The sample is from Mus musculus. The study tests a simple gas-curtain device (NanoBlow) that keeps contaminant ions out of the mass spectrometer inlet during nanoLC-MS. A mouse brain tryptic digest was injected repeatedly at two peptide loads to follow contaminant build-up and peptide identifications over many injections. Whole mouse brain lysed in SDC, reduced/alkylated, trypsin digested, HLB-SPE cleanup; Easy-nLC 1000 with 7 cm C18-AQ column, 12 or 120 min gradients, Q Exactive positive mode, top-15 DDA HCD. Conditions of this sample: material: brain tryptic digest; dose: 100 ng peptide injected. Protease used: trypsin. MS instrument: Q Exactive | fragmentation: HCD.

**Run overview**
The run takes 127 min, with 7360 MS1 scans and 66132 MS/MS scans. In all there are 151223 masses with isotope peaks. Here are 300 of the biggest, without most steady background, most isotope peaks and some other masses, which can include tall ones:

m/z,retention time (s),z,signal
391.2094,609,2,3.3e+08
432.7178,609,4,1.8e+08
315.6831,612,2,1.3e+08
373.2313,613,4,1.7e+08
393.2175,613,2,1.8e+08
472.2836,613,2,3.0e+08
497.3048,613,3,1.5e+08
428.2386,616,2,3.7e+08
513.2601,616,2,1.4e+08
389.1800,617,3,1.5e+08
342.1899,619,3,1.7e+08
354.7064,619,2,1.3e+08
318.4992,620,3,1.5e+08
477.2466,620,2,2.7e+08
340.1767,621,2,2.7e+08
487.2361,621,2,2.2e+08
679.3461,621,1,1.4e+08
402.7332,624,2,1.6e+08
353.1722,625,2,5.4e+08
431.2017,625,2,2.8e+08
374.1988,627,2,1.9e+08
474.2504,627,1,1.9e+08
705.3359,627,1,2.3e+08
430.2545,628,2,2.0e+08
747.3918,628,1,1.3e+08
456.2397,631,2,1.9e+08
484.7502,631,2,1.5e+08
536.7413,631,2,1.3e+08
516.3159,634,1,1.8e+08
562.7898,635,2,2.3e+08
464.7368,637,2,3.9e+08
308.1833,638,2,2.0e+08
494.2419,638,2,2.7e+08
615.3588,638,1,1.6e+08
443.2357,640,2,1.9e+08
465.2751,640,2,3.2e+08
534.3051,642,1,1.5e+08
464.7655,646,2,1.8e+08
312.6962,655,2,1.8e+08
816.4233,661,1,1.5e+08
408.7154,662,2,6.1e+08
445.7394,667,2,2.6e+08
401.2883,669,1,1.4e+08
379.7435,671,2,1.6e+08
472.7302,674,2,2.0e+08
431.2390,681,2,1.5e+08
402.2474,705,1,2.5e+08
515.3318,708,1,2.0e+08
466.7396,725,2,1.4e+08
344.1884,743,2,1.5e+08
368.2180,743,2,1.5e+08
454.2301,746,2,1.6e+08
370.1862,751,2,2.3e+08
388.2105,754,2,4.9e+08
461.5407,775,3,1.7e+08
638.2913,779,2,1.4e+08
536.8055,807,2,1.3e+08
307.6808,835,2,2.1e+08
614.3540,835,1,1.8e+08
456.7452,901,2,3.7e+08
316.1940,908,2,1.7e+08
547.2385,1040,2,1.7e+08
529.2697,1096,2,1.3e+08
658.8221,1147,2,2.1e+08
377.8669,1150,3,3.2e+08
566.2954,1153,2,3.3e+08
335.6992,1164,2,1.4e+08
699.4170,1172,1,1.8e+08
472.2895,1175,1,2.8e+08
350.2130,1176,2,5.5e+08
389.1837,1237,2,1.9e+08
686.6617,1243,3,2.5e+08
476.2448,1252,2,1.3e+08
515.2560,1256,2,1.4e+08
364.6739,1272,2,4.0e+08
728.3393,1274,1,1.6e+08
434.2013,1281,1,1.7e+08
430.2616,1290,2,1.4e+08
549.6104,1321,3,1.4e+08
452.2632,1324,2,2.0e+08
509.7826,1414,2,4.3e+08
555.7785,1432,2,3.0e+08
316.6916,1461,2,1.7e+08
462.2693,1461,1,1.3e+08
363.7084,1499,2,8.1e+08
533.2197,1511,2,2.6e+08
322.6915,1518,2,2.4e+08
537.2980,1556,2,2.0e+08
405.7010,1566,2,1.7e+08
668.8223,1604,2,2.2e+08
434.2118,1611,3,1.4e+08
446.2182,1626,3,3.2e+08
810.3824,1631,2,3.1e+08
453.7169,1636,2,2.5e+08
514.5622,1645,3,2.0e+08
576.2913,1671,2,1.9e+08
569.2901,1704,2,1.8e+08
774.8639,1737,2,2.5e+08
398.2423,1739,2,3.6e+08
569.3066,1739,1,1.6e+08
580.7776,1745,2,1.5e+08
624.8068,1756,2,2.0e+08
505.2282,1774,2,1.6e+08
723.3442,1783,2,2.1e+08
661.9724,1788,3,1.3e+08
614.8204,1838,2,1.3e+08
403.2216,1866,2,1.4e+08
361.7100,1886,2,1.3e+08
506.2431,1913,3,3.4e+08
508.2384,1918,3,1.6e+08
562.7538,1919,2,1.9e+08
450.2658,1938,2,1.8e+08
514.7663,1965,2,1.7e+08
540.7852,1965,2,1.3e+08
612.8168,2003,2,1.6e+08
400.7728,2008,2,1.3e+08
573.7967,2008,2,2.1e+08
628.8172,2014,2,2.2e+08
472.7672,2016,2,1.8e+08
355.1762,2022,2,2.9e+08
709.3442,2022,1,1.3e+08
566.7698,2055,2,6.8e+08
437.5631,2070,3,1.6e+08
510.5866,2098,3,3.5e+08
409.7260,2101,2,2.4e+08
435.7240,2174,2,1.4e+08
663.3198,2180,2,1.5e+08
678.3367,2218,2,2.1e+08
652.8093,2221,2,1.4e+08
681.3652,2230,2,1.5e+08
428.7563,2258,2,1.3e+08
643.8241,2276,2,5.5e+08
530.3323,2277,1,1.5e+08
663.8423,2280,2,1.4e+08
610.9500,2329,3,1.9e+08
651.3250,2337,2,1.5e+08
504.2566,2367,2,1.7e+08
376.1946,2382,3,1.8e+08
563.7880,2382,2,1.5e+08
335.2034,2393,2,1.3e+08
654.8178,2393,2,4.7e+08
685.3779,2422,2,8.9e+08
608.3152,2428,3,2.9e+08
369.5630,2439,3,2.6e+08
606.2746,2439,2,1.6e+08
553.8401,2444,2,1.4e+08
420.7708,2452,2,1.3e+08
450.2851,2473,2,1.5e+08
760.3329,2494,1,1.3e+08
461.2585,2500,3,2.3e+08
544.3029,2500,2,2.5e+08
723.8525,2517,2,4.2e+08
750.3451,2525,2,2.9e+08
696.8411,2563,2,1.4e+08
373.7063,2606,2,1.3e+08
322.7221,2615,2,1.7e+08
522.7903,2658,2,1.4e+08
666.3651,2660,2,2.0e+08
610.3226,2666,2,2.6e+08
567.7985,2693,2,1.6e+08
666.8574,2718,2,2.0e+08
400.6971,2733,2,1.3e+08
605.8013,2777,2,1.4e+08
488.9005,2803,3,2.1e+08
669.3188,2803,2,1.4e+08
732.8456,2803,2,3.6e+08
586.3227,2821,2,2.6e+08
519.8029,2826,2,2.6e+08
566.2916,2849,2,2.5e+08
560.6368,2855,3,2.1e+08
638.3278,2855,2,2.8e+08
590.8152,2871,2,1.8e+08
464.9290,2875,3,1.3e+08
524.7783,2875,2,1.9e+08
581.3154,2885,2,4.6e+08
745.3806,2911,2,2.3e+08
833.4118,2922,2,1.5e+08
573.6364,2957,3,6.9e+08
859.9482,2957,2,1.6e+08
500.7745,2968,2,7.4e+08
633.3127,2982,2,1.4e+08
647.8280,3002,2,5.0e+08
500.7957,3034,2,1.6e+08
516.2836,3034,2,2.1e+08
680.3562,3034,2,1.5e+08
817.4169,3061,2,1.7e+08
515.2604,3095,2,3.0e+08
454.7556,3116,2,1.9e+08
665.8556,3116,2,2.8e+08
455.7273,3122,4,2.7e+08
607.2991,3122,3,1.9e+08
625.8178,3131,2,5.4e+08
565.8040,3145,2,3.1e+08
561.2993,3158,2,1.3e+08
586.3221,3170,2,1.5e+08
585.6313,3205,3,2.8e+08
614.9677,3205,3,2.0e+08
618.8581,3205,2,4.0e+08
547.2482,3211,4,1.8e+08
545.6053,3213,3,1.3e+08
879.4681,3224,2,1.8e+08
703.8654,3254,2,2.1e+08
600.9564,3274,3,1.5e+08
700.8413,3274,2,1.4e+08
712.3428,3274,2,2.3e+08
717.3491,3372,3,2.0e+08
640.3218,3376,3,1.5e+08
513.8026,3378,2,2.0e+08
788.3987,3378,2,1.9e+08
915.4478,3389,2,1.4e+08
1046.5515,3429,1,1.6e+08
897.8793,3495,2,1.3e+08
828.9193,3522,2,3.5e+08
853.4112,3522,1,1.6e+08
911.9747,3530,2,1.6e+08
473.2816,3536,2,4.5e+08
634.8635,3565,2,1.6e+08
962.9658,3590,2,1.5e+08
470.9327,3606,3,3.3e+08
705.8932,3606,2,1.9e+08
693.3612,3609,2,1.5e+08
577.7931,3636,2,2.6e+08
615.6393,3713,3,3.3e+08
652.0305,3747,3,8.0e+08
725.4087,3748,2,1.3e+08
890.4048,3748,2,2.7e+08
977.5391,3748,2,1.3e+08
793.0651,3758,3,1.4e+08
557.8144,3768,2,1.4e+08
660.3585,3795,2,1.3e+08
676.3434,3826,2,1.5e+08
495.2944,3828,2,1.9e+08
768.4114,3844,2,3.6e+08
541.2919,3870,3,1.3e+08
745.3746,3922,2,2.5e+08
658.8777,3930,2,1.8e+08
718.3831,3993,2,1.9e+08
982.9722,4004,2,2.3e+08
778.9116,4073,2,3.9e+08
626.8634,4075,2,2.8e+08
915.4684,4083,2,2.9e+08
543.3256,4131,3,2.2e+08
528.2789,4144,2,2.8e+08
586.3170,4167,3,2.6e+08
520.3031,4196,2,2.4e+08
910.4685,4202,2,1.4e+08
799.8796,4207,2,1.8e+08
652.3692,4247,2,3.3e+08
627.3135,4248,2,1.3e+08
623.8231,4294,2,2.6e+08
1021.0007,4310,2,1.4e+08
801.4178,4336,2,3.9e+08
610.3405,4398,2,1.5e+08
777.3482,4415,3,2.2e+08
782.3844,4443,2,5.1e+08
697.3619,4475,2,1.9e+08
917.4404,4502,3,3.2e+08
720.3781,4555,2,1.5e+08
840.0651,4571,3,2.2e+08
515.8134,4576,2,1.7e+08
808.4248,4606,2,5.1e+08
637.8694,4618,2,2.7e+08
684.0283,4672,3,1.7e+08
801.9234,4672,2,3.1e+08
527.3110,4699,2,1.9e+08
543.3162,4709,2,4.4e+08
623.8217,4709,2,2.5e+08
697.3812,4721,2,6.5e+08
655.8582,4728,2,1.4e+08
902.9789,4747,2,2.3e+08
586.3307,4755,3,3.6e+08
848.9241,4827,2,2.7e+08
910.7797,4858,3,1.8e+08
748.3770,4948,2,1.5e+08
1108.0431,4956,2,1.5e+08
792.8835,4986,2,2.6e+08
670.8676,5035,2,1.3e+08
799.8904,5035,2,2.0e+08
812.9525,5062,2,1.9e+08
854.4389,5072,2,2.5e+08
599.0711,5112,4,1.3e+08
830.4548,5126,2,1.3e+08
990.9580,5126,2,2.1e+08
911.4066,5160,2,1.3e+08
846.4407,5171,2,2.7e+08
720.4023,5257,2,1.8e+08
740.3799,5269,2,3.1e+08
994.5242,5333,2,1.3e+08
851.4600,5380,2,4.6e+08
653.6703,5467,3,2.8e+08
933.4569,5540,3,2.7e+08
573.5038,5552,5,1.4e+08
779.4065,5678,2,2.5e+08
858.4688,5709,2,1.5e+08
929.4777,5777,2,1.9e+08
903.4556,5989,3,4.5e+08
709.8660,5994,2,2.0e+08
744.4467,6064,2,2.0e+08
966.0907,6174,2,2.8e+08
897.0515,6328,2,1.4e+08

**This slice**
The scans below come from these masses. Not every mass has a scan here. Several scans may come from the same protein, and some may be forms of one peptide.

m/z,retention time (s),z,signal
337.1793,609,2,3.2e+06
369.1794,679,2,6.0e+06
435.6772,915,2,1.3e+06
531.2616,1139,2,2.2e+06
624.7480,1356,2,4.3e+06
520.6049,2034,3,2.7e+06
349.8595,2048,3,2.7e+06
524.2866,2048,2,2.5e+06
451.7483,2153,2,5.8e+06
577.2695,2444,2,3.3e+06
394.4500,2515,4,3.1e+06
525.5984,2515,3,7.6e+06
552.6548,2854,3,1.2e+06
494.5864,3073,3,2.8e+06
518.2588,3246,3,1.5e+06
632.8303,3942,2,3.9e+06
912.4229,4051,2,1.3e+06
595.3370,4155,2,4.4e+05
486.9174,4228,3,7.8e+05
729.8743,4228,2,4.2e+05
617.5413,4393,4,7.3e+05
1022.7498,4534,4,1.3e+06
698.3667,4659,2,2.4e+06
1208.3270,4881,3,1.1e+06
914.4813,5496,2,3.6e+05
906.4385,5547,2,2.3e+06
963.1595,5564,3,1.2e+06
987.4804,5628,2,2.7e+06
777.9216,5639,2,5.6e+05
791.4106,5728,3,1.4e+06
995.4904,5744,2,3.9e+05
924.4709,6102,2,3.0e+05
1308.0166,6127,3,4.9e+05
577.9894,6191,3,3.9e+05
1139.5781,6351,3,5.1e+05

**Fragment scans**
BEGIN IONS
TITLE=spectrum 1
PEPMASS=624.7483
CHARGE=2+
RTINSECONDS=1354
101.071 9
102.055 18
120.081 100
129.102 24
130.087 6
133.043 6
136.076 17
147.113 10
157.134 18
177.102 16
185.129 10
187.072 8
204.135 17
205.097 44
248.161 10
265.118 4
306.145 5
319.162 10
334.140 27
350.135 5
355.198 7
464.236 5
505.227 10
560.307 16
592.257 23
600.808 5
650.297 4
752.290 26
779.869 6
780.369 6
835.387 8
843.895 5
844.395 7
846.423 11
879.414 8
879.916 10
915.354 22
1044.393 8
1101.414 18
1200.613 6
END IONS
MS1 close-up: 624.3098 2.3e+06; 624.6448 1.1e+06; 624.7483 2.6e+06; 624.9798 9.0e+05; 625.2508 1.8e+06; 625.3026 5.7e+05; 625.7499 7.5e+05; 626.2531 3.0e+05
Top candidate: FGEYC(cam)SGEDGK
Chance of being right: 0.99
Labelled peaks: F immonium at 120.081, b2 at 205.097, b3 at 334.140, y7 at 752.290, y1-H2O at 129.102, y6 at 592.257, y8 at 915.354, y10 at 1101.414, E immonium at 102.055, y2 at 204.135, Y immonium at 136.076, a2 at 177.102, y1 at 147.113, y5 at 505.227, y3 at 319.162, internal GE at 187.072, y9 at 1044.393, y1-NH3 at 130.087, C(cam) immonium at 133.043, a3 at 306.145, internal GEY at 350.135

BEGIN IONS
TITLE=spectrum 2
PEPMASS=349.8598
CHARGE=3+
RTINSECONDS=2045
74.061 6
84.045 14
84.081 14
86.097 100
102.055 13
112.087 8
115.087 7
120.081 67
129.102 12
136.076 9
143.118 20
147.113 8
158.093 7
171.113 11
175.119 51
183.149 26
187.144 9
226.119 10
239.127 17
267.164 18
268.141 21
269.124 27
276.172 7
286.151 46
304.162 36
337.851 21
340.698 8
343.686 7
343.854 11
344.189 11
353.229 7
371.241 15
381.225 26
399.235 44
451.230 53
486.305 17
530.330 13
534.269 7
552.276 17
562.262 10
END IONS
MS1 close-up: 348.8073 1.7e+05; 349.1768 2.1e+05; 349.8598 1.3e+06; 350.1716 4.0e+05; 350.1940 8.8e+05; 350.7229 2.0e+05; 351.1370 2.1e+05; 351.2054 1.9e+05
Top candidate: ERIPTFER
Chance of being right: 0.99
Labelled peaks: L/I immonium at 86.097, F immonium at 120.081, y3 at 451.230, y1 at 175.119, b2 at 286.151, b3 at 399.235, y2 at 304.162, b2-NH3 at 269.124, b3-H2O at 381.225, b2-H2O at 268.141, y4 at 552.276, a3 at 371.241, E-H2O immonium at 84.045, a1 at 102.055, prec-H2O 3+ iso1 at 344.189, prec-H2O 3+ at 343.854, y3 2+ at 226.119, R-NH3 immonium at 112.087, y4-H2O at 534.269, y1-NH3 at 158.093, T immonium at 74.061

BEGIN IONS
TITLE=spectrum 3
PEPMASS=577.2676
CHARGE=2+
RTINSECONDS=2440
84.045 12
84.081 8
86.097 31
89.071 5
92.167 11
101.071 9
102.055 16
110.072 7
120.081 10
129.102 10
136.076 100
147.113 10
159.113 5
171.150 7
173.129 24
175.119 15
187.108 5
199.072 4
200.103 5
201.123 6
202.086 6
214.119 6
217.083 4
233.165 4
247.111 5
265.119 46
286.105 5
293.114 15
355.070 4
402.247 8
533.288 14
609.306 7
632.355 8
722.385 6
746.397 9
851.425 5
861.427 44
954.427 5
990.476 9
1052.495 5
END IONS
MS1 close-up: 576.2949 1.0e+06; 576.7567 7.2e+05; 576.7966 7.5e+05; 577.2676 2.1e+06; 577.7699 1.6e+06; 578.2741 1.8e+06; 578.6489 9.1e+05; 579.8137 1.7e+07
Top candidate: AQTC(cam)AFWNR
Chance of being right: 0.90
Labelled peaks: y1 at 175.119, Q-NH3 immonium at 84.045, F immonium at 120.081, Q immonium at 101.071, b2 at 200.103, y7 at 954.427

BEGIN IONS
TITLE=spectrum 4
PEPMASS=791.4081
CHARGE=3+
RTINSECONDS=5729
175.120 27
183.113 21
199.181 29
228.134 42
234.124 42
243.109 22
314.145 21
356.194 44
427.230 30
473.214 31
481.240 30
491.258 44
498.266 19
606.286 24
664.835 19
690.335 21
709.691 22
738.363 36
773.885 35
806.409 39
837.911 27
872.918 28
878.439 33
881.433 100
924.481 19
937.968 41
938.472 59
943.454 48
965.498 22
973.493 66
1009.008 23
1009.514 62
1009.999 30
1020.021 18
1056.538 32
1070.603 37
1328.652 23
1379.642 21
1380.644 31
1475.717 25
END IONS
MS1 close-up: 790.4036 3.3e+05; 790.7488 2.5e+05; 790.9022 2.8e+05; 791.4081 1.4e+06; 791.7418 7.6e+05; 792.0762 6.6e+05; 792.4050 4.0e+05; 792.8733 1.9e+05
Top candidate: LNQAAISQAFSNALHSLDGATSR
Chance of being right: 0.99
Labelled peaks: y17 2+ at 881.433, y19 2+ at 973.493, y18 2+ iso1 at 938.472, y9 at 943.454, y5 at 491.258, b3 at 356.194, b2 at 228.134, y18 2+ at 937.968, y8 at 806.409, y14 2+ at 738.363, y15 2+ at 773.885, y10 at 1056.538, b4 at 427.230, b5-NH3 at 481.240, y17-NH3 2+ at 872.918, y16 2+ at 837.911, y1 at 175.120, y14 at 1475.717, y6 at 606.286, y13 at 1328.652, y20 2+ at 1009.008, internal NQ at 243.109, internal NQA at 314.145, b5 at 498.266, y13 2+ at 664.835

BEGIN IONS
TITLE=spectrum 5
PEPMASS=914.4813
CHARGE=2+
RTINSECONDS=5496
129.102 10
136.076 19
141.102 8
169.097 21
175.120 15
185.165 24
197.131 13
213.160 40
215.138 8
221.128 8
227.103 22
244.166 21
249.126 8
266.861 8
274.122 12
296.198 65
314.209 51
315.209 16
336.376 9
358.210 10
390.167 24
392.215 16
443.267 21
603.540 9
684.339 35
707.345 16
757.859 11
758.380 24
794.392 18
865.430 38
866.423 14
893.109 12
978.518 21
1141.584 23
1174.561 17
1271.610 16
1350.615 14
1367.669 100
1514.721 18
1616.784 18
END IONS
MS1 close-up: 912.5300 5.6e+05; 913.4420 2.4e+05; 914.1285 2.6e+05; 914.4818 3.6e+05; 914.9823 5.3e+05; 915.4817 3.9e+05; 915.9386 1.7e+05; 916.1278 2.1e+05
Top candidate: VLTFPEYIASLSDSGTK
Chance of being right: 0.99
Labelled peaks: y13 at 1367.669, b3-H2O at 296.198, b3 at 314.209, b2 at 213.160, y9 at 865.430, y13 2+ at 684.339, internal PEY at 390.167, a2 at 185.165, y11 at 1141.584, internal PE at 227.103, y10 at 978.518, b4-H2O at 443.267, Y immonium at 136.076, y14 at 1514.721, y8 at 794.392, y7 at 707.345, y4 at 392.215, internal LT-H2O at 197.131, y14 2+ at 757.859, y1-H2O at 129.102, internal TF-CO at 221.128, internal LT at 215.138, internal TF at 249.126

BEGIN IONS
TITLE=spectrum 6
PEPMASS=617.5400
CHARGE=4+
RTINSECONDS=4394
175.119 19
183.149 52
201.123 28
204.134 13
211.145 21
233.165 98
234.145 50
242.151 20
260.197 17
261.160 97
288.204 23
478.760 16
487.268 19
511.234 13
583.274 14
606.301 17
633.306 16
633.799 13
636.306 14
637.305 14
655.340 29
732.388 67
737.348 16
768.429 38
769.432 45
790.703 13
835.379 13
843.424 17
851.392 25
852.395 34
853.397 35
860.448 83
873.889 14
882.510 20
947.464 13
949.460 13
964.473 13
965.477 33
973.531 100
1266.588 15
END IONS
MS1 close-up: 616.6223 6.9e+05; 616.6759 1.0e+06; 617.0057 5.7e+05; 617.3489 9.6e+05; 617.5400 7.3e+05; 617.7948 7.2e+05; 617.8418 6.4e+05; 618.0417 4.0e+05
Top candidate: PIMELHPEDTLQMDSHMLDSK
Chance of being right: 0.45
Not ruled out: none of these [0.55]
Labelled peaks: a2 at 183.149, y2 at 234.145, b2 at 211.145, y15 2+ at 873.889, y20 3+ at 790.703, b8 at 947.464

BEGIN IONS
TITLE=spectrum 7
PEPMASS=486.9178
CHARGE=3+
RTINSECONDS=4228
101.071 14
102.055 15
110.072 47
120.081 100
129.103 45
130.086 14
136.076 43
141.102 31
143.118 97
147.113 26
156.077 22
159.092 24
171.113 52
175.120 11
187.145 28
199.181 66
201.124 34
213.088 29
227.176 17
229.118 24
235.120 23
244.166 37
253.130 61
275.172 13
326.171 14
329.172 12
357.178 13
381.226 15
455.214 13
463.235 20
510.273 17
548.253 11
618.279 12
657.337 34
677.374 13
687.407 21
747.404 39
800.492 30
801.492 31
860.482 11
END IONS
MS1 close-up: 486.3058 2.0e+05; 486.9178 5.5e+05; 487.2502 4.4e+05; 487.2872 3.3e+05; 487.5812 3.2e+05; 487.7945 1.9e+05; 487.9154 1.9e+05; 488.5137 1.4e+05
Top candidate: APDLEYLFEKPH
Chance of being right: 0.90
Labelled peaks: F immonium at 120.081, y2 at 253.130, H immonium at 110.072, Y immonium at 136.076, y5 at 657.337, a2 at 141.102, y2-H2O at 235.120, y1 at 156.077, y11 3+ at 463.235, y4 at 510.273, E immonium at 102.055, y3 at 381.226, internal PDL at 326.171, internal PDLE at 455.214, internal PDLEY at 618.279, y5 2+ at 329.172

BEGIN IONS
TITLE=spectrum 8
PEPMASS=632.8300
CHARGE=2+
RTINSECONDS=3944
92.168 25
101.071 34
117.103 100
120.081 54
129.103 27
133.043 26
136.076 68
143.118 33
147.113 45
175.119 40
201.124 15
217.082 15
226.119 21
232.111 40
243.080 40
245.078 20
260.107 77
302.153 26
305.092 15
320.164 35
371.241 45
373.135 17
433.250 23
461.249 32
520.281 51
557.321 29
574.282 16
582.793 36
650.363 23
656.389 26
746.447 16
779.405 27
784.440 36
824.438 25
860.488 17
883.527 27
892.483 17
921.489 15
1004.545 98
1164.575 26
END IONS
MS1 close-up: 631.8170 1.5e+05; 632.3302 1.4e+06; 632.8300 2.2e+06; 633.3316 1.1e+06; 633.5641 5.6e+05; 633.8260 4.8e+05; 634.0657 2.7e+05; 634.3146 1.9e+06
Top candidate: FSM(ox)VQVWPVR
Chance of being right: 0.99
Labelled peaks: F immonium at 120.081, y3 at 371.241, y1 at 175.119, Q immonium at 101.071, y4 at 557.321, y5 at 656.389

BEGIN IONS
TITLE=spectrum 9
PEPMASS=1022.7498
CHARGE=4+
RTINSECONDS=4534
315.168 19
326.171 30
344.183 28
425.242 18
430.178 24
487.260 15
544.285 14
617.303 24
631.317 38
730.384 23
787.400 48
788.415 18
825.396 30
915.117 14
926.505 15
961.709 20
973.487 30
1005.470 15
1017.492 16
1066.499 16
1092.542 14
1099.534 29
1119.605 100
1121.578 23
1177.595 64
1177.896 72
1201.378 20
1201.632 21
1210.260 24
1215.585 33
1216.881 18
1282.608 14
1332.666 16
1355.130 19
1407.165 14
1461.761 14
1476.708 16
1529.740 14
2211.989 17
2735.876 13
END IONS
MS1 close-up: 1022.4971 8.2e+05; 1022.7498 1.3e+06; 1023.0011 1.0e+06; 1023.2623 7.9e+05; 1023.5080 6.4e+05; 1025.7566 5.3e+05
Top candidate: ELTVNPAAAGDVHPIMHHPPSQ(deam)IDDLETQWGVGSSPQR
Chance of being right: 0.35
Not ruled out: ELTVNPAAAGDVHPIMHHPPSQIDDLETQ(deam)WGVGSSPQR [0.30]; ELTVNPAAAGDVHPIMHHPPSQIDDLETQWGVGSSPQR isolated at M+1 [0.10]; none of these [0.25]
Labelled peaks, taking the likeliest candidate: y33 3+ at 1177.896, y8 at 787.400, y6 at 631.317, y9 at 973.487, b3-H2O at 326.171, y20 2+ at 1099.534, b3 at 344.183, y7 at 730.384, internal TVN at 315.168, b4-H2O at 425.242, y4 at 487.260, y25 2+ at 1407.165, y36 3+ at 1282.608

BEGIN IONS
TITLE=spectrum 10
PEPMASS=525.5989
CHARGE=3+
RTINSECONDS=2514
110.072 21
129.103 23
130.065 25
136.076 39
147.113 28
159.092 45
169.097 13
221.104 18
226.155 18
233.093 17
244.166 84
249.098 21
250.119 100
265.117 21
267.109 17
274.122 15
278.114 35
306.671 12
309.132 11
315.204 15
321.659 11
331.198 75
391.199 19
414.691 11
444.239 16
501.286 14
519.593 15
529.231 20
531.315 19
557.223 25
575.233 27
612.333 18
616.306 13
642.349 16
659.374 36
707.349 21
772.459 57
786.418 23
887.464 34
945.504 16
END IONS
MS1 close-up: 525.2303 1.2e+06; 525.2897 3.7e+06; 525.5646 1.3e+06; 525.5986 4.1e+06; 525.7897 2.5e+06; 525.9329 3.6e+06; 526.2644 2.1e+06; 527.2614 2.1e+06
Top candidate: EHNGHITGIDWAPK
Chance of being right: 0.99
Labelled peaks: y2 at 244.166, W immonium at 159.092, y8 at 887.464, y1 at 147.113, b5 at 575.233, b5-H2O at 557.223, y7 at 786.418, y1-H2O at 129.103, H immonium at 110.072, b2-H2O at 249.098, y2-H2O at 226.155, b2 at 267.109, y8 2+ at 444.239, prec-H2O 3+ at 519.593, y3 at 315.204, y4 at 501.286, y5 at 616.306, internal AP at 169.097, internal HNG at 309.132, b8-H2O 2+ at 414.691

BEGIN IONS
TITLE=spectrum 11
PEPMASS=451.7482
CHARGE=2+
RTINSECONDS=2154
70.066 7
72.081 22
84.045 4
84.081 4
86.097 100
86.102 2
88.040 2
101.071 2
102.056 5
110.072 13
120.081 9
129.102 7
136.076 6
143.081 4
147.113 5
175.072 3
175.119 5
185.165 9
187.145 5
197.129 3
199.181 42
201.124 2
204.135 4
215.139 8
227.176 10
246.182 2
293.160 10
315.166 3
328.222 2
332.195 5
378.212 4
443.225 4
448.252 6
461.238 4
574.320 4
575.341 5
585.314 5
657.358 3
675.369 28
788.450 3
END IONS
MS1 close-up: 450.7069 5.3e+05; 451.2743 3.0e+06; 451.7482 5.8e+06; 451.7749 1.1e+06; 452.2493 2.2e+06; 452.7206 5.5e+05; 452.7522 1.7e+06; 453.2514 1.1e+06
Top candidate: SLQIEGQK
Chance of being right: 0.90
Labelled peaks: L/I immonium at 86.097, y1-H2O at 129.102, y3 at 332.195, y1 at 147.113, E immonium at 102.056, K-NH3 immonium at 84.081, y5 at 574.320, y4 at 461.238, E-H2O immonium at 84.045, y4-H2O at 443.225, y3-NH3 at 315.166, b2 at 201.124, Q immonium at 101.071

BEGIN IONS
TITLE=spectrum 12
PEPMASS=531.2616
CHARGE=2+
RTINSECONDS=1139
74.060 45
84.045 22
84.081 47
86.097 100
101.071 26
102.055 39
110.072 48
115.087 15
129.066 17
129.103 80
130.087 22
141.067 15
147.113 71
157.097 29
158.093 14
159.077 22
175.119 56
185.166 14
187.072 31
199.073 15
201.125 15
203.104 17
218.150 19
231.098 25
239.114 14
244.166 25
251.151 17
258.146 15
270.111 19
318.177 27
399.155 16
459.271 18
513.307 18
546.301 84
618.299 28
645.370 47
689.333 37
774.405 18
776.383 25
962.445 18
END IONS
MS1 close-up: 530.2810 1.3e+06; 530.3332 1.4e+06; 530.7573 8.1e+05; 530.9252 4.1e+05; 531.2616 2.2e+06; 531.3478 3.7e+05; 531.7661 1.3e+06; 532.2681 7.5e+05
Top candidate: ADTEVSAAAAR
Chance of being right: 0.99
Labelled peaks: y6 at 546.301, y1 at 175.119, y7 at 645.370, T immonium at 74.060, E immonium at 102.055, b2 at 187.072, E-H2O immonium at 84.045, a2 at 159.077, b3-H2O at 270.111, y5 at 459.271, b4-H2O at 399.155, internal VSA at 258.146, y1-NH3 at 158.093

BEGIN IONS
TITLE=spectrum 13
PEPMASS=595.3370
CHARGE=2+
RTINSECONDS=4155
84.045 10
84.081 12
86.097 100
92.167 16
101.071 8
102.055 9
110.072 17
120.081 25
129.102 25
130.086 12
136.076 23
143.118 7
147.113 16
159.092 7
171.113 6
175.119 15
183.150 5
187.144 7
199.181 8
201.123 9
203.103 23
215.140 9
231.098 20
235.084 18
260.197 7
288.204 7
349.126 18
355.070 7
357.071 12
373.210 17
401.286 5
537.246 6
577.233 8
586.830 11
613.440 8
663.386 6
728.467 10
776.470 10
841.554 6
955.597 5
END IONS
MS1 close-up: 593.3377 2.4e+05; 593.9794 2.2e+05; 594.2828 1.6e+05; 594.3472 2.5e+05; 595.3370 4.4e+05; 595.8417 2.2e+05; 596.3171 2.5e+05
Top candidate: HN(-nh3)NLDLVIIR
Chance of being right: 0.70
Not ruled out: none of these [0.30]
Labelled peaks: L/I immonium at 86.097, b3 at 349.126, b2 at 235.084, H immonium at 110.072, y1 at 175.119, prec-NH3 2+ at 586.830, y6 at 728.467, y5 at 613.440, b5 at 577.233, y2 at 288.204, y7 at 841.554, y8 at 955.597, y3 at 401.286

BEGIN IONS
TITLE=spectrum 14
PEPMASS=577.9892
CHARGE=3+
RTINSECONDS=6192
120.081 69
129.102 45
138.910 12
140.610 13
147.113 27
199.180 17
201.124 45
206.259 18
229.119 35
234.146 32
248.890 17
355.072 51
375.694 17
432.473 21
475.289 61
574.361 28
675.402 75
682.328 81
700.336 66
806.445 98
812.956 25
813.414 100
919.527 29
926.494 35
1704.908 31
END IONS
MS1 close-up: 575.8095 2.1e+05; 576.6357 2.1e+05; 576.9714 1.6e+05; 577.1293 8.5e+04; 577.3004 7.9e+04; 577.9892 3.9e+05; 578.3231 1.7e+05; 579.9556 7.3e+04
Top candidate: DRGNVASLIMTVLQSK
Chance of being right: 0.99
Labelled peaks: b8 at 813.414, y7 at 806.445, b7-H2O at 682.328, y6 at 675.402, b7 at 700.336, y4 at 475.289, internal SL at 201.124, y1-H2O at 129.102, b9 at 926.494, y2 at 234.146, y8 at 919.527, y5 at 574.361, y1 at 147.113

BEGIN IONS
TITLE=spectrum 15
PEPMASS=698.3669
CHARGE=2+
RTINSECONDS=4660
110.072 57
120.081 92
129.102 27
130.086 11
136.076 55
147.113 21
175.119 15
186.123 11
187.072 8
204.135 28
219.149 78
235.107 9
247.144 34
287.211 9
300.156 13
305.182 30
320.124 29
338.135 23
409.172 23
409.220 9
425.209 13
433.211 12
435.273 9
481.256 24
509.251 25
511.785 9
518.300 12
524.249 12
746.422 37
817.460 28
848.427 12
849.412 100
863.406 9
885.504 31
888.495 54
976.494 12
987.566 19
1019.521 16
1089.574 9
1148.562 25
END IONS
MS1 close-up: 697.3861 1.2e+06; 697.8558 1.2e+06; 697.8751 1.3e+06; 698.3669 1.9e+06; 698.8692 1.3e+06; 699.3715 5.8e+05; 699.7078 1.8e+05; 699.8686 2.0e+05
Top candidate: SSYAVAAPVDFLR
Chance of being right: 0.99
Labelled peaks: F immonium at 120.081, Y immonium at 136.076, y8 at 888.495, y6 at 746.422, b3-H2O at 320.124, y7 at 817.460, b3 at 338.135, b4 at 409.172, y9 at 987.566, y1 at 175.119, y3 at 435.273

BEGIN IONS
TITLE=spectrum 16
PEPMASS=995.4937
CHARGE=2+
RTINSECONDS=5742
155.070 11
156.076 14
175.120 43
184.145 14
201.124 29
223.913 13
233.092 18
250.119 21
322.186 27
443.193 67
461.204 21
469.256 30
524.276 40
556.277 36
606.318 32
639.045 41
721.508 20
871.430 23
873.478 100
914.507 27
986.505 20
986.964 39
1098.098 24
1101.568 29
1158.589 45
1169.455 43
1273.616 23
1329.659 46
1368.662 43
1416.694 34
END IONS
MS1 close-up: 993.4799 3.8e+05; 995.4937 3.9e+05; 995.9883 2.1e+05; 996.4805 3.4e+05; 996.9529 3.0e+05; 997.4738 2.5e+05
Top candidate: (pyro)-QVYSLSGNGPMPGLHFFR
Chance of being right: 0.99
Labelled peaks: y7 at 873.478, b4-H2O at 443.193, y12 at 1329.659, y10 at 1158.589, y1 at 175.120, b5-H2O at 556.277, y13 at 1416.694, y4 at 606.318, y3 at 469.256, internal SL at 201.124, y9 at 1101.568, y2 at 322.186, b4 at 461.204

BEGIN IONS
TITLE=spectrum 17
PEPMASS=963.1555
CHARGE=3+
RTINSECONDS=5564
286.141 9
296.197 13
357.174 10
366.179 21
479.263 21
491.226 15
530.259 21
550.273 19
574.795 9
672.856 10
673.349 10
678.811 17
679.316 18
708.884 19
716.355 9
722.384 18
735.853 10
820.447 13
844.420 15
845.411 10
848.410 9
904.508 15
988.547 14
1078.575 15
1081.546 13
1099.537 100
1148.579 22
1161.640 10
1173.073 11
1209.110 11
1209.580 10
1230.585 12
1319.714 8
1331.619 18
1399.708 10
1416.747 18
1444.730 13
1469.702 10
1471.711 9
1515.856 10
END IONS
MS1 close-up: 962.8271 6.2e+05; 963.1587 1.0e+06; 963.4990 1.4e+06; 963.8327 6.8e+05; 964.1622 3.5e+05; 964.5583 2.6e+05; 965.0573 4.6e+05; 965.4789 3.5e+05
Top candidate: DHILPPTTIC(cam)PVVLTMPSAGASVPEER
Chance of being right: 0.90
Labelled peaks: y11 at 1099.537, b10 at 1148.579, b4 at 479.263, b3 at 366.179, y4 at 530.259, y11 2+ at 550.273, y13 at 1331.619, b13 2+ at 722.384, y8 at 844.420, b9 at 988.547, y11-H2O at 1081.546, internal PVV at 296.197, b15-H2O 2+ at 820.447, y14 at 1444.730, y12 at 1230.585, b12 2+ at 672.856, y6 at 716.355, b10 2+ at 574.795

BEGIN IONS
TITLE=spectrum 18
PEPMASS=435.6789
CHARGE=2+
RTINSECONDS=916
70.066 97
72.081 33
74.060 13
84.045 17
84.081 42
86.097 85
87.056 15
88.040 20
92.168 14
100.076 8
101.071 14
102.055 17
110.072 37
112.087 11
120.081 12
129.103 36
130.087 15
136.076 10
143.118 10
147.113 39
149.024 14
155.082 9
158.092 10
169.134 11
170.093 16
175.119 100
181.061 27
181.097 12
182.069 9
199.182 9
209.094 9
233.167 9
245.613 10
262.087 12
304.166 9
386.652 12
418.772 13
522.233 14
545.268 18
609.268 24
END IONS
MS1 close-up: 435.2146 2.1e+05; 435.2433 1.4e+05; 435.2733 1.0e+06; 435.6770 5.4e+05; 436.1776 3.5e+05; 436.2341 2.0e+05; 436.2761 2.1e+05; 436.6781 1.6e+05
Top candidate: NM(ox)SAM(ox)ER
Chance of being right: 0.99
Labelled peaks: y1 at 175.119, y5 at 609.268, y5-CH4SO at 545.268, E-H2O immonium at 84.045, E immonium at 102.055, a1 at 87.056, y4 at 522.233, b2 at 262.087, R-NH3 immonium at 112.087, y1-NH3 at 158.092, y2 at 304.166

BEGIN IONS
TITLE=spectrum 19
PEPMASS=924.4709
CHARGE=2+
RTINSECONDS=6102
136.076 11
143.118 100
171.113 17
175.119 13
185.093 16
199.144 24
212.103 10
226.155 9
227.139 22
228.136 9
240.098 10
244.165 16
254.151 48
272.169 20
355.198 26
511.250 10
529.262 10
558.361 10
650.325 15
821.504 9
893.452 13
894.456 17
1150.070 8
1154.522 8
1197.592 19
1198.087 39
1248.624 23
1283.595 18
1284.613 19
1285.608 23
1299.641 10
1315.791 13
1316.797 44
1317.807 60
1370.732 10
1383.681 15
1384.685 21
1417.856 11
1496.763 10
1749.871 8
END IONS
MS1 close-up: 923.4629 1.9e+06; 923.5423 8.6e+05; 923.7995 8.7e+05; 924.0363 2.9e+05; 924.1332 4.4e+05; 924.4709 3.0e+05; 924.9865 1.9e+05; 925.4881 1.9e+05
Top candidate: unassigned

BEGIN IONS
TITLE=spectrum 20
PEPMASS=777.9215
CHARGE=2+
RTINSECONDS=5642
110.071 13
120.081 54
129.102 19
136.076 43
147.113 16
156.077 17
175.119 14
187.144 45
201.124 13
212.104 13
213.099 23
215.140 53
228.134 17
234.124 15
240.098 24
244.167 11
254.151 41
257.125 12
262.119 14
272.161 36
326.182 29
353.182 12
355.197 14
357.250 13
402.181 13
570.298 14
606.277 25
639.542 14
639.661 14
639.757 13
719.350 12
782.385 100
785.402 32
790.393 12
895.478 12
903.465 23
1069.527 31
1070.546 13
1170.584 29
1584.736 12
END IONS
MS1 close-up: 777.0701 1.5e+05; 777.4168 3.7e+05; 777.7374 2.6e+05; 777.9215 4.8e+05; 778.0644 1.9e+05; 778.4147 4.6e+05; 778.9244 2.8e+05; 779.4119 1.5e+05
Top candidate: LTGLTSSIPDMILGH
Chance of being right: 0.99
Labelled peaks: y7 at 782.385, b2 at 215.140, a2 at 187.144, b3-H2O at 254.151, b3 at 272.161, y10 at 1069.527, y11 at 1170.584, y3 at 326.182, y2 at 213.099, y1 at 156.077, internal PDMIL at 570.298, internal SI at 201.124, H immonium at 110.071, y8 at 895.478, a3 at 244.167

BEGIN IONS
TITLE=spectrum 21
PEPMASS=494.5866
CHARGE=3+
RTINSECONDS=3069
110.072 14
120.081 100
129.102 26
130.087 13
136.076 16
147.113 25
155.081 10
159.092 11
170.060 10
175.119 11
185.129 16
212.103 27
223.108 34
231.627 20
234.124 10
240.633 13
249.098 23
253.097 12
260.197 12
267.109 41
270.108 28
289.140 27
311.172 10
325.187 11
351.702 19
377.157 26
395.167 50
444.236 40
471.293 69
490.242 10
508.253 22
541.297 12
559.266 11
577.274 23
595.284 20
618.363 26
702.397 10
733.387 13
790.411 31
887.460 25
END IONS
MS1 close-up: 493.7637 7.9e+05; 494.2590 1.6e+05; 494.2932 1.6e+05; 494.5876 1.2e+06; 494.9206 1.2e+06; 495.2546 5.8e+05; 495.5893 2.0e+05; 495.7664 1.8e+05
Top candidate: EHQISPGDFPNLK
Chance of being right: 0.99
Labelled peaks: F immonium at 120.081, y4 at 471.293, b3 at 395.167, b2 at 267.109, y8 2+ at 444.236, y7 at 790.411, internal PGD at 270.108, b5-H2O 2+ at 289.140, internal PN at 212.103, y1-H2O at 129.102, b3-H2O at 377.157, y5 at 618.363, y8 at 887.460, y1 at 147.113, b5-H2O at 577.274, b2-H2O at 249.098, b4 at 508.253, b5 at 595.284, H immonium at 110.072, y6 at 733.387, y1-NH3 at 130.087, y2 at 260.197, internal PNL at 325.187, internal PG at 155.081, b4-H2O at 490.242

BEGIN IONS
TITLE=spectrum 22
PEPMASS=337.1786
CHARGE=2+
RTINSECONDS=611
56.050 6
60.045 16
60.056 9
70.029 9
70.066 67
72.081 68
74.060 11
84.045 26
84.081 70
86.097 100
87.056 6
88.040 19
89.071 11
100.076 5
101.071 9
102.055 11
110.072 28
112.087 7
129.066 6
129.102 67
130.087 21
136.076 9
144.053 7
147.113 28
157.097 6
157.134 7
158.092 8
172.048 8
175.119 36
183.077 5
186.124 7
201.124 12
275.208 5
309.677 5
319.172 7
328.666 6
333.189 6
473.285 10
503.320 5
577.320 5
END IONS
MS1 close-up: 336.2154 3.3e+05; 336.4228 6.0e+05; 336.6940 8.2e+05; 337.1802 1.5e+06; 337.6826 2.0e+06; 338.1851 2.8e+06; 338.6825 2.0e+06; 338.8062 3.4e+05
Top candidate: SPVDAGK
Chance of being right: 0.60
Not ruled out: none of these [0.40]
Labelled peaks: K-NH3 immonium at 84.081, V immonium at 72.081, P immonium at 70.066, y1-H2O at 129.102, y1 at 147.113, y1-NH3 at 130.087, D immonium at 88.040, a1 at 60.045, y2-H2O at 186.124, a2 at 157.097, prec-NH3 2+ at 328.666

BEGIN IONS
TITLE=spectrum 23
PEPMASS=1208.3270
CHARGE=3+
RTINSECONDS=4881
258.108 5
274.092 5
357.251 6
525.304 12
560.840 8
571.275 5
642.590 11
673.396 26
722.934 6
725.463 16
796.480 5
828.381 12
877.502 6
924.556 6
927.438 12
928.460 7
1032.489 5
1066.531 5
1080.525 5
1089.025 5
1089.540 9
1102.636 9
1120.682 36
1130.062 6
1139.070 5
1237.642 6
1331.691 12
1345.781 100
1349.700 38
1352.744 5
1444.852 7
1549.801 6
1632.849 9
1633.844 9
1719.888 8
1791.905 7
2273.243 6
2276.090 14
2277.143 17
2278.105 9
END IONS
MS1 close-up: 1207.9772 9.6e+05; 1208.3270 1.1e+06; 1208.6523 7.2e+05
Top candidate: EAKPVPQEQQTLPSVSAEQEVPQPVQAPASLLPK isolated at M+2
Chance of being right: 0.70
Not ruled out: EAKPVPQEQQTLPSVSAEQ(deam)EVPQPVQAPASLLPK isolated at M+1 [0.20]
Labelled peaks, taking the likeliest candidate: y13 at 1345.781, b12 at 1349.700, y11 at 1120.682, y13 2+ at 673.396, y7 at 725.463, b12-H2O at 1331.691, b5 at 525.304, b15 iso1 at 1633.844, b15 at 1632.849, b16 at 1719.888, y11 2+ at 560.840, y14 at 1444.852, y9 at 924.556, b21-NH3 2+ at 1130.062, y3 at 357.251, y14 2+ at 722.934, y8 at 796.480, internal QE at 258.108, b20-NH3 2+ at 1080.525, b20 2+ at 1089.025, internal PSVSAE at 571.275

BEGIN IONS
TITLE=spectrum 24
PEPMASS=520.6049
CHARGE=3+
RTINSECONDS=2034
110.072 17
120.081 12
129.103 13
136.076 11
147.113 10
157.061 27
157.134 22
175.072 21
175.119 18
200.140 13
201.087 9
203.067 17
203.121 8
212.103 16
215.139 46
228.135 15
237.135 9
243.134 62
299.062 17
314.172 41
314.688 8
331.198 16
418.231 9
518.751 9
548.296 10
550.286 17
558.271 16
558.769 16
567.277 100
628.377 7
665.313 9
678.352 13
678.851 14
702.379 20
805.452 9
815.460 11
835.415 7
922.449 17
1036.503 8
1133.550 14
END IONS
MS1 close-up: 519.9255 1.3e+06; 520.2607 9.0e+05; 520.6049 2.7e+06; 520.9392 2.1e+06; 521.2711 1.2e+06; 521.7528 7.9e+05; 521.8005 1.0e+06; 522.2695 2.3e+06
Top candidate: LEAIPNSGLDHTHR
Chance of being right: 0.99
Labelled peaks: y10 2+ at 567.277, b2 at 243.134, a2 at 215.139, b3 at 314.172, y1 at 175.119, y4 at 550.286, y8 at 922.449, H immonium at 110.072, internal PN at 212.103, y10-NH3 2+ at 558.769, y10-H2O 2+ at 558.271, y10 at 1133.550, y9 2+ at 518.751, internal EA at 201.087, y5 at 665.313, y9 at 1036.503, y7 at 835.415

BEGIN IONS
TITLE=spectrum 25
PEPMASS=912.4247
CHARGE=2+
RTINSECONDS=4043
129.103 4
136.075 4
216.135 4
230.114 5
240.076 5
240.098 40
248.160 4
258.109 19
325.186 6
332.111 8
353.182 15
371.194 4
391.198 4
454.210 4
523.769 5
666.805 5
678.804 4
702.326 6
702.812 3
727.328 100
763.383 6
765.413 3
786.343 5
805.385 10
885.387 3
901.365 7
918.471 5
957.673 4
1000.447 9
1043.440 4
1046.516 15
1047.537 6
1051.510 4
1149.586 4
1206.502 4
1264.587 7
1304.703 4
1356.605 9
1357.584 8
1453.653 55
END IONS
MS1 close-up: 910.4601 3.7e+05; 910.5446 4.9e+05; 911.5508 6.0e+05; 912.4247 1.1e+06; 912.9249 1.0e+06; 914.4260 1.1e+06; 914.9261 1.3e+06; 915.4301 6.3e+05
Top candidate: (ac)-AGSLPPC(cam)VVDC(cam)GTGYTK
Chance of being right: 0.99
Labelled peaks: y13 2+ at 727.328, y13 at 1453.653, b3-H2O at 240.098, b3 at 258.109, b4-H2O at 353.182, b13 at 1356.605, y9 at 1000.447, y8 at 901.365, y7 at 786.343, a3 at 230.114, Y immonium at 136.075, y2 at 248.160, internal PPC(cam)V at 454.210, b4 at 371.194, y1-H2O at 129.103, y12 2+ at 678.804

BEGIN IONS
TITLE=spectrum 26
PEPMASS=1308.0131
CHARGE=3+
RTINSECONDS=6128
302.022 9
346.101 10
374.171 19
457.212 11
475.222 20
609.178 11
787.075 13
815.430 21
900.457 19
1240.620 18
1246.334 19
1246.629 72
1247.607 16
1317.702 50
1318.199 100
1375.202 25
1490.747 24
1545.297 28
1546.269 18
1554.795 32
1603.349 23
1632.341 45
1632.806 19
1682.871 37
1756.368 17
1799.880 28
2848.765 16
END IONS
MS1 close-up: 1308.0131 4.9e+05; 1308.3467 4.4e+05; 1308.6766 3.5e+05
Top candidate: ALPEFTGVQTQ(deam)DPNAVVIGLAPEHFHYQLLNQAFR
Chance of being right: 0.30
Not ruled out: ALPEFTGVQ(deam)TQDPNAVVIGLAPEHFHYQLLNQAFR [0.20]; none of these [0.50]
Labelled peaks, taking the likeliest candidate: y23 2+ iso1 at 1318.199, y33 3+ at 1246.629, y23 2+ at 1317.702, y29 2+ at 1632.341, y30 2+ at 1682.871, y14 at 1799.880, y27-H2O 2+ at 1545.297, y24 2+ at 1375.202, b8 at 815.430, internal PEFT at 475.222, internal PEF at 374.171, y14 2+ at 900.457, y31 2+ at 1756.368

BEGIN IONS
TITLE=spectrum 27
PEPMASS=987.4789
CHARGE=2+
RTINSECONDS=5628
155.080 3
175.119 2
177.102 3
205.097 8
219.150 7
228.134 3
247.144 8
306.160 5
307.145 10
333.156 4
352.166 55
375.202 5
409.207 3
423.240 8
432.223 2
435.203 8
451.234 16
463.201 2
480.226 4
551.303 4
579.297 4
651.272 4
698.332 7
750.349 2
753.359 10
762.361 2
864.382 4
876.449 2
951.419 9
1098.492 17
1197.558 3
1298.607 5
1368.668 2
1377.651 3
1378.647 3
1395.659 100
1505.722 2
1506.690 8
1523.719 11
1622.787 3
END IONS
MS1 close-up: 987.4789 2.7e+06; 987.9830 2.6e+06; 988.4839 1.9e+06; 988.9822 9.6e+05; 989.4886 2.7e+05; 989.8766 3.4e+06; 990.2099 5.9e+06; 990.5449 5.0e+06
Top candidate: GFFVQPTVFSNVTDEMR
Chance of being right: 0.99
Labelled peaks: y12 at 1395.659, b3 at 352.166, y9 at 1098.492, b4 at 451.234, y13 at 1523.719, y13-H2O 2+ at 753.359, y8 at 951.419, a4 at 423.240, b2 at 205.097, internal FV at 247.144, y13-NH3 at 1506.690, y3 at 435.203, y12 2+ at 698.332, internal FV-CO at 219.150, y11 at 1298.607, y2 at 306.160, internal FVQ at 375.202, b5 at 579.297, y5 at 651.272, y7 at 864.382, a2 at 177.102, internal VQ at 228.134, y10 at 1197.558, y12-H2O iso1 at 1378.647, y12-H2O at 1377.651, y14 at 1622.787, y6 at 750.349, y13 2+ at 762.361, y1 at 175.119

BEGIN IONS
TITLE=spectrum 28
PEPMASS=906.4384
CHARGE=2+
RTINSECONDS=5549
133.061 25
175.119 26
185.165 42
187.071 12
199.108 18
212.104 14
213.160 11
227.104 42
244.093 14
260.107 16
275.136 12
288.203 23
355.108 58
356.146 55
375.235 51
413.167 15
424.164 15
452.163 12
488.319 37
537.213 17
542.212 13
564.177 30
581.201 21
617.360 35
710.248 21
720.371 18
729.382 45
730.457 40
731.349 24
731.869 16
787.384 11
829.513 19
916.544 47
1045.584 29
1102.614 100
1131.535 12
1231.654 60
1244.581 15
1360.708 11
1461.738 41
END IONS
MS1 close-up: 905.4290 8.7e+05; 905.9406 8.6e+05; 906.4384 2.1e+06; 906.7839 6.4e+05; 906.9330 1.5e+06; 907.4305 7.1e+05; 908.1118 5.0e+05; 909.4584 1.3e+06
Top candidate: C(pyrocam)PNPEEGESVLELSLR
Chance of being right: 0.70
Not ruled out: none of these [0.30]
Labelled peaks: y10 at 1102.614, y11 at 1231.654, b3 at 355.108, internal PEE at 356.146, y3 at 375.235, y8 at 916.544, y13 2+ at 729.382, internal PE at 227.104, internal VL-CO at 185.165, y6 at 730.457, y4 at 488.319, y5 at 617.360, b5-NH3 at 564.177, y9 at 1045.584, y1 at 175.119, y2 at 288.203, b5 at 581.201, b6 at 710.248, y7 at 829.513, y13-H2O 2+ at 720.371, internal PE-CO at 199.108, a4 at 424.164, internal PEEG at 413.167, internal PN at 212.104, internal PEEGE at 542.212, b4 at 452.163, internal EG at 187.071, internal VL at 213.160, y12 at 1360.708

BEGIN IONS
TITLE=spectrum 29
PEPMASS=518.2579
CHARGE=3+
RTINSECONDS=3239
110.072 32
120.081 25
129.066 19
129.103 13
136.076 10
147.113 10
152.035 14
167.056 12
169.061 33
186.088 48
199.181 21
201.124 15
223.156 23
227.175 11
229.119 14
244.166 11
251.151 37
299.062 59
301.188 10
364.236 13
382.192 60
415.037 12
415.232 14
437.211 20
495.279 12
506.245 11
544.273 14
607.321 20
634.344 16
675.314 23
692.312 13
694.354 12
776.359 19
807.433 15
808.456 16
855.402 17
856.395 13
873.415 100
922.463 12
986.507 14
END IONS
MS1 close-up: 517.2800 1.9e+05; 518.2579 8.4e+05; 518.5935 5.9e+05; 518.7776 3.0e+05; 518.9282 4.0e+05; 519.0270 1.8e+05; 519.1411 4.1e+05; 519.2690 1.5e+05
Top candidate: GQMLHIPTMENGPK
Chance of being right: 0.99
Labelled peaks: y8 at 873.415, internal MLH at 382.192, b2 at 186.088, internal LH at 251.151, b2-NH3 at 169.061, H immonium at 110.072, y6 at 675.314, internal LH-CO at 223.156, y8 2+ at 437.211, y7 at 776.359, y8-H2O at 855.402, y4 at 415.232, y9 at 986.507, y5 at 544.273, y8-NH3 at 856.395, y1-H2O at 129.103, internal LHI at 364.236, internal MLHI at 495.279, y2 at 244.166, y1 at 147.113, y3 at 301.188

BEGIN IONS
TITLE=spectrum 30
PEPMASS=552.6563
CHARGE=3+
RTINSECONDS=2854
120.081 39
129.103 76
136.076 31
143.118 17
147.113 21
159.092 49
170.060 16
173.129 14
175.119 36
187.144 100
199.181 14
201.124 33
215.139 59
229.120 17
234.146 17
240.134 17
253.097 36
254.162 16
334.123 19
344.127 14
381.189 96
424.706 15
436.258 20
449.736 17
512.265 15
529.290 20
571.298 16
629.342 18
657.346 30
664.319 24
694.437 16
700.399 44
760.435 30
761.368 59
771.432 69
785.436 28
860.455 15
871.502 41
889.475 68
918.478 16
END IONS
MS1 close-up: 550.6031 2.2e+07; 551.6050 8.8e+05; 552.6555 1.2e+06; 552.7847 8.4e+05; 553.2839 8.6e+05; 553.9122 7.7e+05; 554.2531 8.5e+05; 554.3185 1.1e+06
Top candidate: RPFQQKPLQLWSK
Chance of being right: 0.99
Labelled peaks: y1-H2O at 129.103, W immonium at 159.092, y7 at 871.502, F immonium at 120.081, b5 at 657.346, b6 at 785.436, y1 at 147.113, b4 at 529.290, y7 2+ at 436.258, internal PFQQK at 629.342, y2 at 234.146, b2 at 254.162, b4-NH3 at 512.265

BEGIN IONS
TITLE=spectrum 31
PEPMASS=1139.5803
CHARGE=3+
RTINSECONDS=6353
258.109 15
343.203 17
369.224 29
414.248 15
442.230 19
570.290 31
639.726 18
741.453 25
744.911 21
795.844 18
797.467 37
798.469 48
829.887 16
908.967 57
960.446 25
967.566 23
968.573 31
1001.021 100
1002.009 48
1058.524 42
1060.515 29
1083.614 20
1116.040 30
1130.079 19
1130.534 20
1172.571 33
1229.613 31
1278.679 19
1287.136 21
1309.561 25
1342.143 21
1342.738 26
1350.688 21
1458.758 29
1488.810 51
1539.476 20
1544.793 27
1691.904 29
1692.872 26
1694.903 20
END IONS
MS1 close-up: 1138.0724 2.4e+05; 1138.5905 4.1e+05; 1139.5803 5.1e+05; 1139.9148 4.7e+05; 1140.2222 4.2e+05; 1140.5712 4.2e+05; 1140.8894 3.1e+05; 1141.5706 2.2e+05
Top candidate: ALEQQFQDILDDPSPAC(cam)PLEEHLAALTAAPR
Chance of being right: 0.90
Labelled peaks: y19 2+ at 1001.021, y17 2+ at 908.967, y14 at 1488.810, y20 2+ at 1058.524, y22 2+ at 1172.571, b5 at 570.290, y21 2+ at 1116.040, b8 at 960.446, y25-NH3 2+ at 1342.143, y25 2+ at 1350.688, y14 2+ at 744.911, y12 at 1278.679, b4 at 442.230, y3 at 343.203, internal EQ at 258.109, y4 at 414.248

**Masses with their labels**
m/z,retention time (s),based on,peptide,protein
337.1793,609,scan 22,SPVDAGK (uncertain),"Cmbl, if the peptide is right"
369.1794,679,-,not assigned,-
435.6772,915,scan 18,NM(ox)SAM(ox)ER,Arpc1a
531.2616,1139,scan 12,ADTEVSAAAAR,Maged1
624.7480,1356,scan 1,FGEYC(cam)SGEDGK,Kiaa0513
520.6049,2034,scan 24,LEAIPNSGLDHTHR,Slc44a1
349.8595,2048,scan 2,ERIPTFER,Atp6v0a1
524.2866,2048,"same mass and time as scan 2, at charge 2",ERIPTFER,Atp6v0a1
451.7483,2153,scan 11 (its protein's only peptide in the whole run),SLQIEGQK,Arhgap20 (rests on one peptide)
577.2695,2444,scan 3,AQTC(cam)AFWNR,Ache
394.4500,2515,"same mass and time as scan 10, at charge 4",EHNGHITGIDWAPK,Arpc1a
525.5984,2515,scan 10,EHNGHITGIDWAPK,Arpc1a
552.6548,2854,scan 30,RPFQQKPLQLWSK,Shank3
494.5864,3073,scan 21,EHQISPGDFPNLK,Ehd3
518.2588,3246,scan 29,GQMLHIPTMENGPK,Bcat1
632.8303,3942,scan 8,FSM(ox)VQVWPVR,Atp6v1a
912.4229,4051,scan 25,(ac)-AGSLPPC(cam)VVDC(cam)GTGYTK,Actr3b
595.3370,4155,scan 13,HN(-nh3)NLDLVIIR (uncertain),"Idh3b, if the peptide is right"
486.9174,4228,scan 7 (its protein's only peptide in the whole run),APDLEYLFEKPH,Sdhaf2 (rests on one peptide)
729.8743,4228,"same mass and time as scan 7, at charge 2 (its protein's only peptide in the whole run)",APDLEYLFEKPH,Sdhaf2 (rests on one peptide)
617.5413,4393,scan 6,PIMELHPEDTLQMDSHMLDSK (only a guess),"Lcmt1, if the peptide is right"
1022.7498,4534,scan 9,ELTVNPAAAGDVHPIMHHPPSQ(deam)IDDLETQWGVGSSPQR (only a guess),"Kif2a, if the peptide is right"
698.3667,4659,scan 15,SSYAVAAPVDFLR,Pitpnm1
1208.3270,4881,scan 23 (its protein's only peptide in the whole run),EAKPVPQEQQTLPSVSAEQEVPQPVQAPASLLPK isolated at M+2 (uncertain),Uncharacterized protein C1orf198 homolog (Q8C3W1) (rests on one peptide)
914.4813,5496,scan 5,VLTFPEYIASLSDSGTK,Astn1
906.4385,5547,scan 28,C(pyrocam)PNPEEGESVLELSLR (uncertain),"Pgm2l1, if the peptide is right"
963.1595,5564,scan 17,DHILPPTTIC(cam)PVVLTMPSAGASVPEER,Dgkb
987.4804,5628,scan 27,GFFVQPTVFSNVTDEMR,Aldh1a1 (or a close relative)
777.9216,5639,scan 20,LTGLTSSIPDMILGH,Ndrg2
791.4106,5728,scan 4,LNQAAISQAFSNALHSLDGATSR,Astn1
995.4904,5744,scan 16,(pyro)-QVYSLSGNGPMPGLHFFR,Dgkb
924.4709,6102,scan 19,not assigned,-
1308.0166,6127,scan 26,ALPEFTGVQTQ(deam)DPNAVVIGLAPEHFHYQLLNQAFR (only a guess),"Hdhd2, if the peptide is right"
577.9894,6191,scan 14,DRGNVASLIMTVLQSK,Plxna4
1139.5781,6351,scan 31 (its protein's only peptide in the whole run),ALEQQFQDILDDPSPAC(cam)PLEEHLAALTAAPR,Cpt1c (rests on one peptide)

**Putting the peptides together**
- Scans 4 and 5: 2 peptides of Astrotactin-1 (Astn1, Q61137). These scans cover residues 828-850 and 915-931 of its 1302 residues.
- Scans 10 and 18: 2 peptides of Actin-related protein 2/3 complex subunit 1A (Arpc1a, Q9R0Q6). These scans cover residues 50-63 and 296-302 of its 370 residues.
- Scans 16 and 17: 2 peptides of Diacylglycerol kinase beta (Dgkb, Q6NS52). These scans cover residues 364-390 and 465-482 of its 802 residues.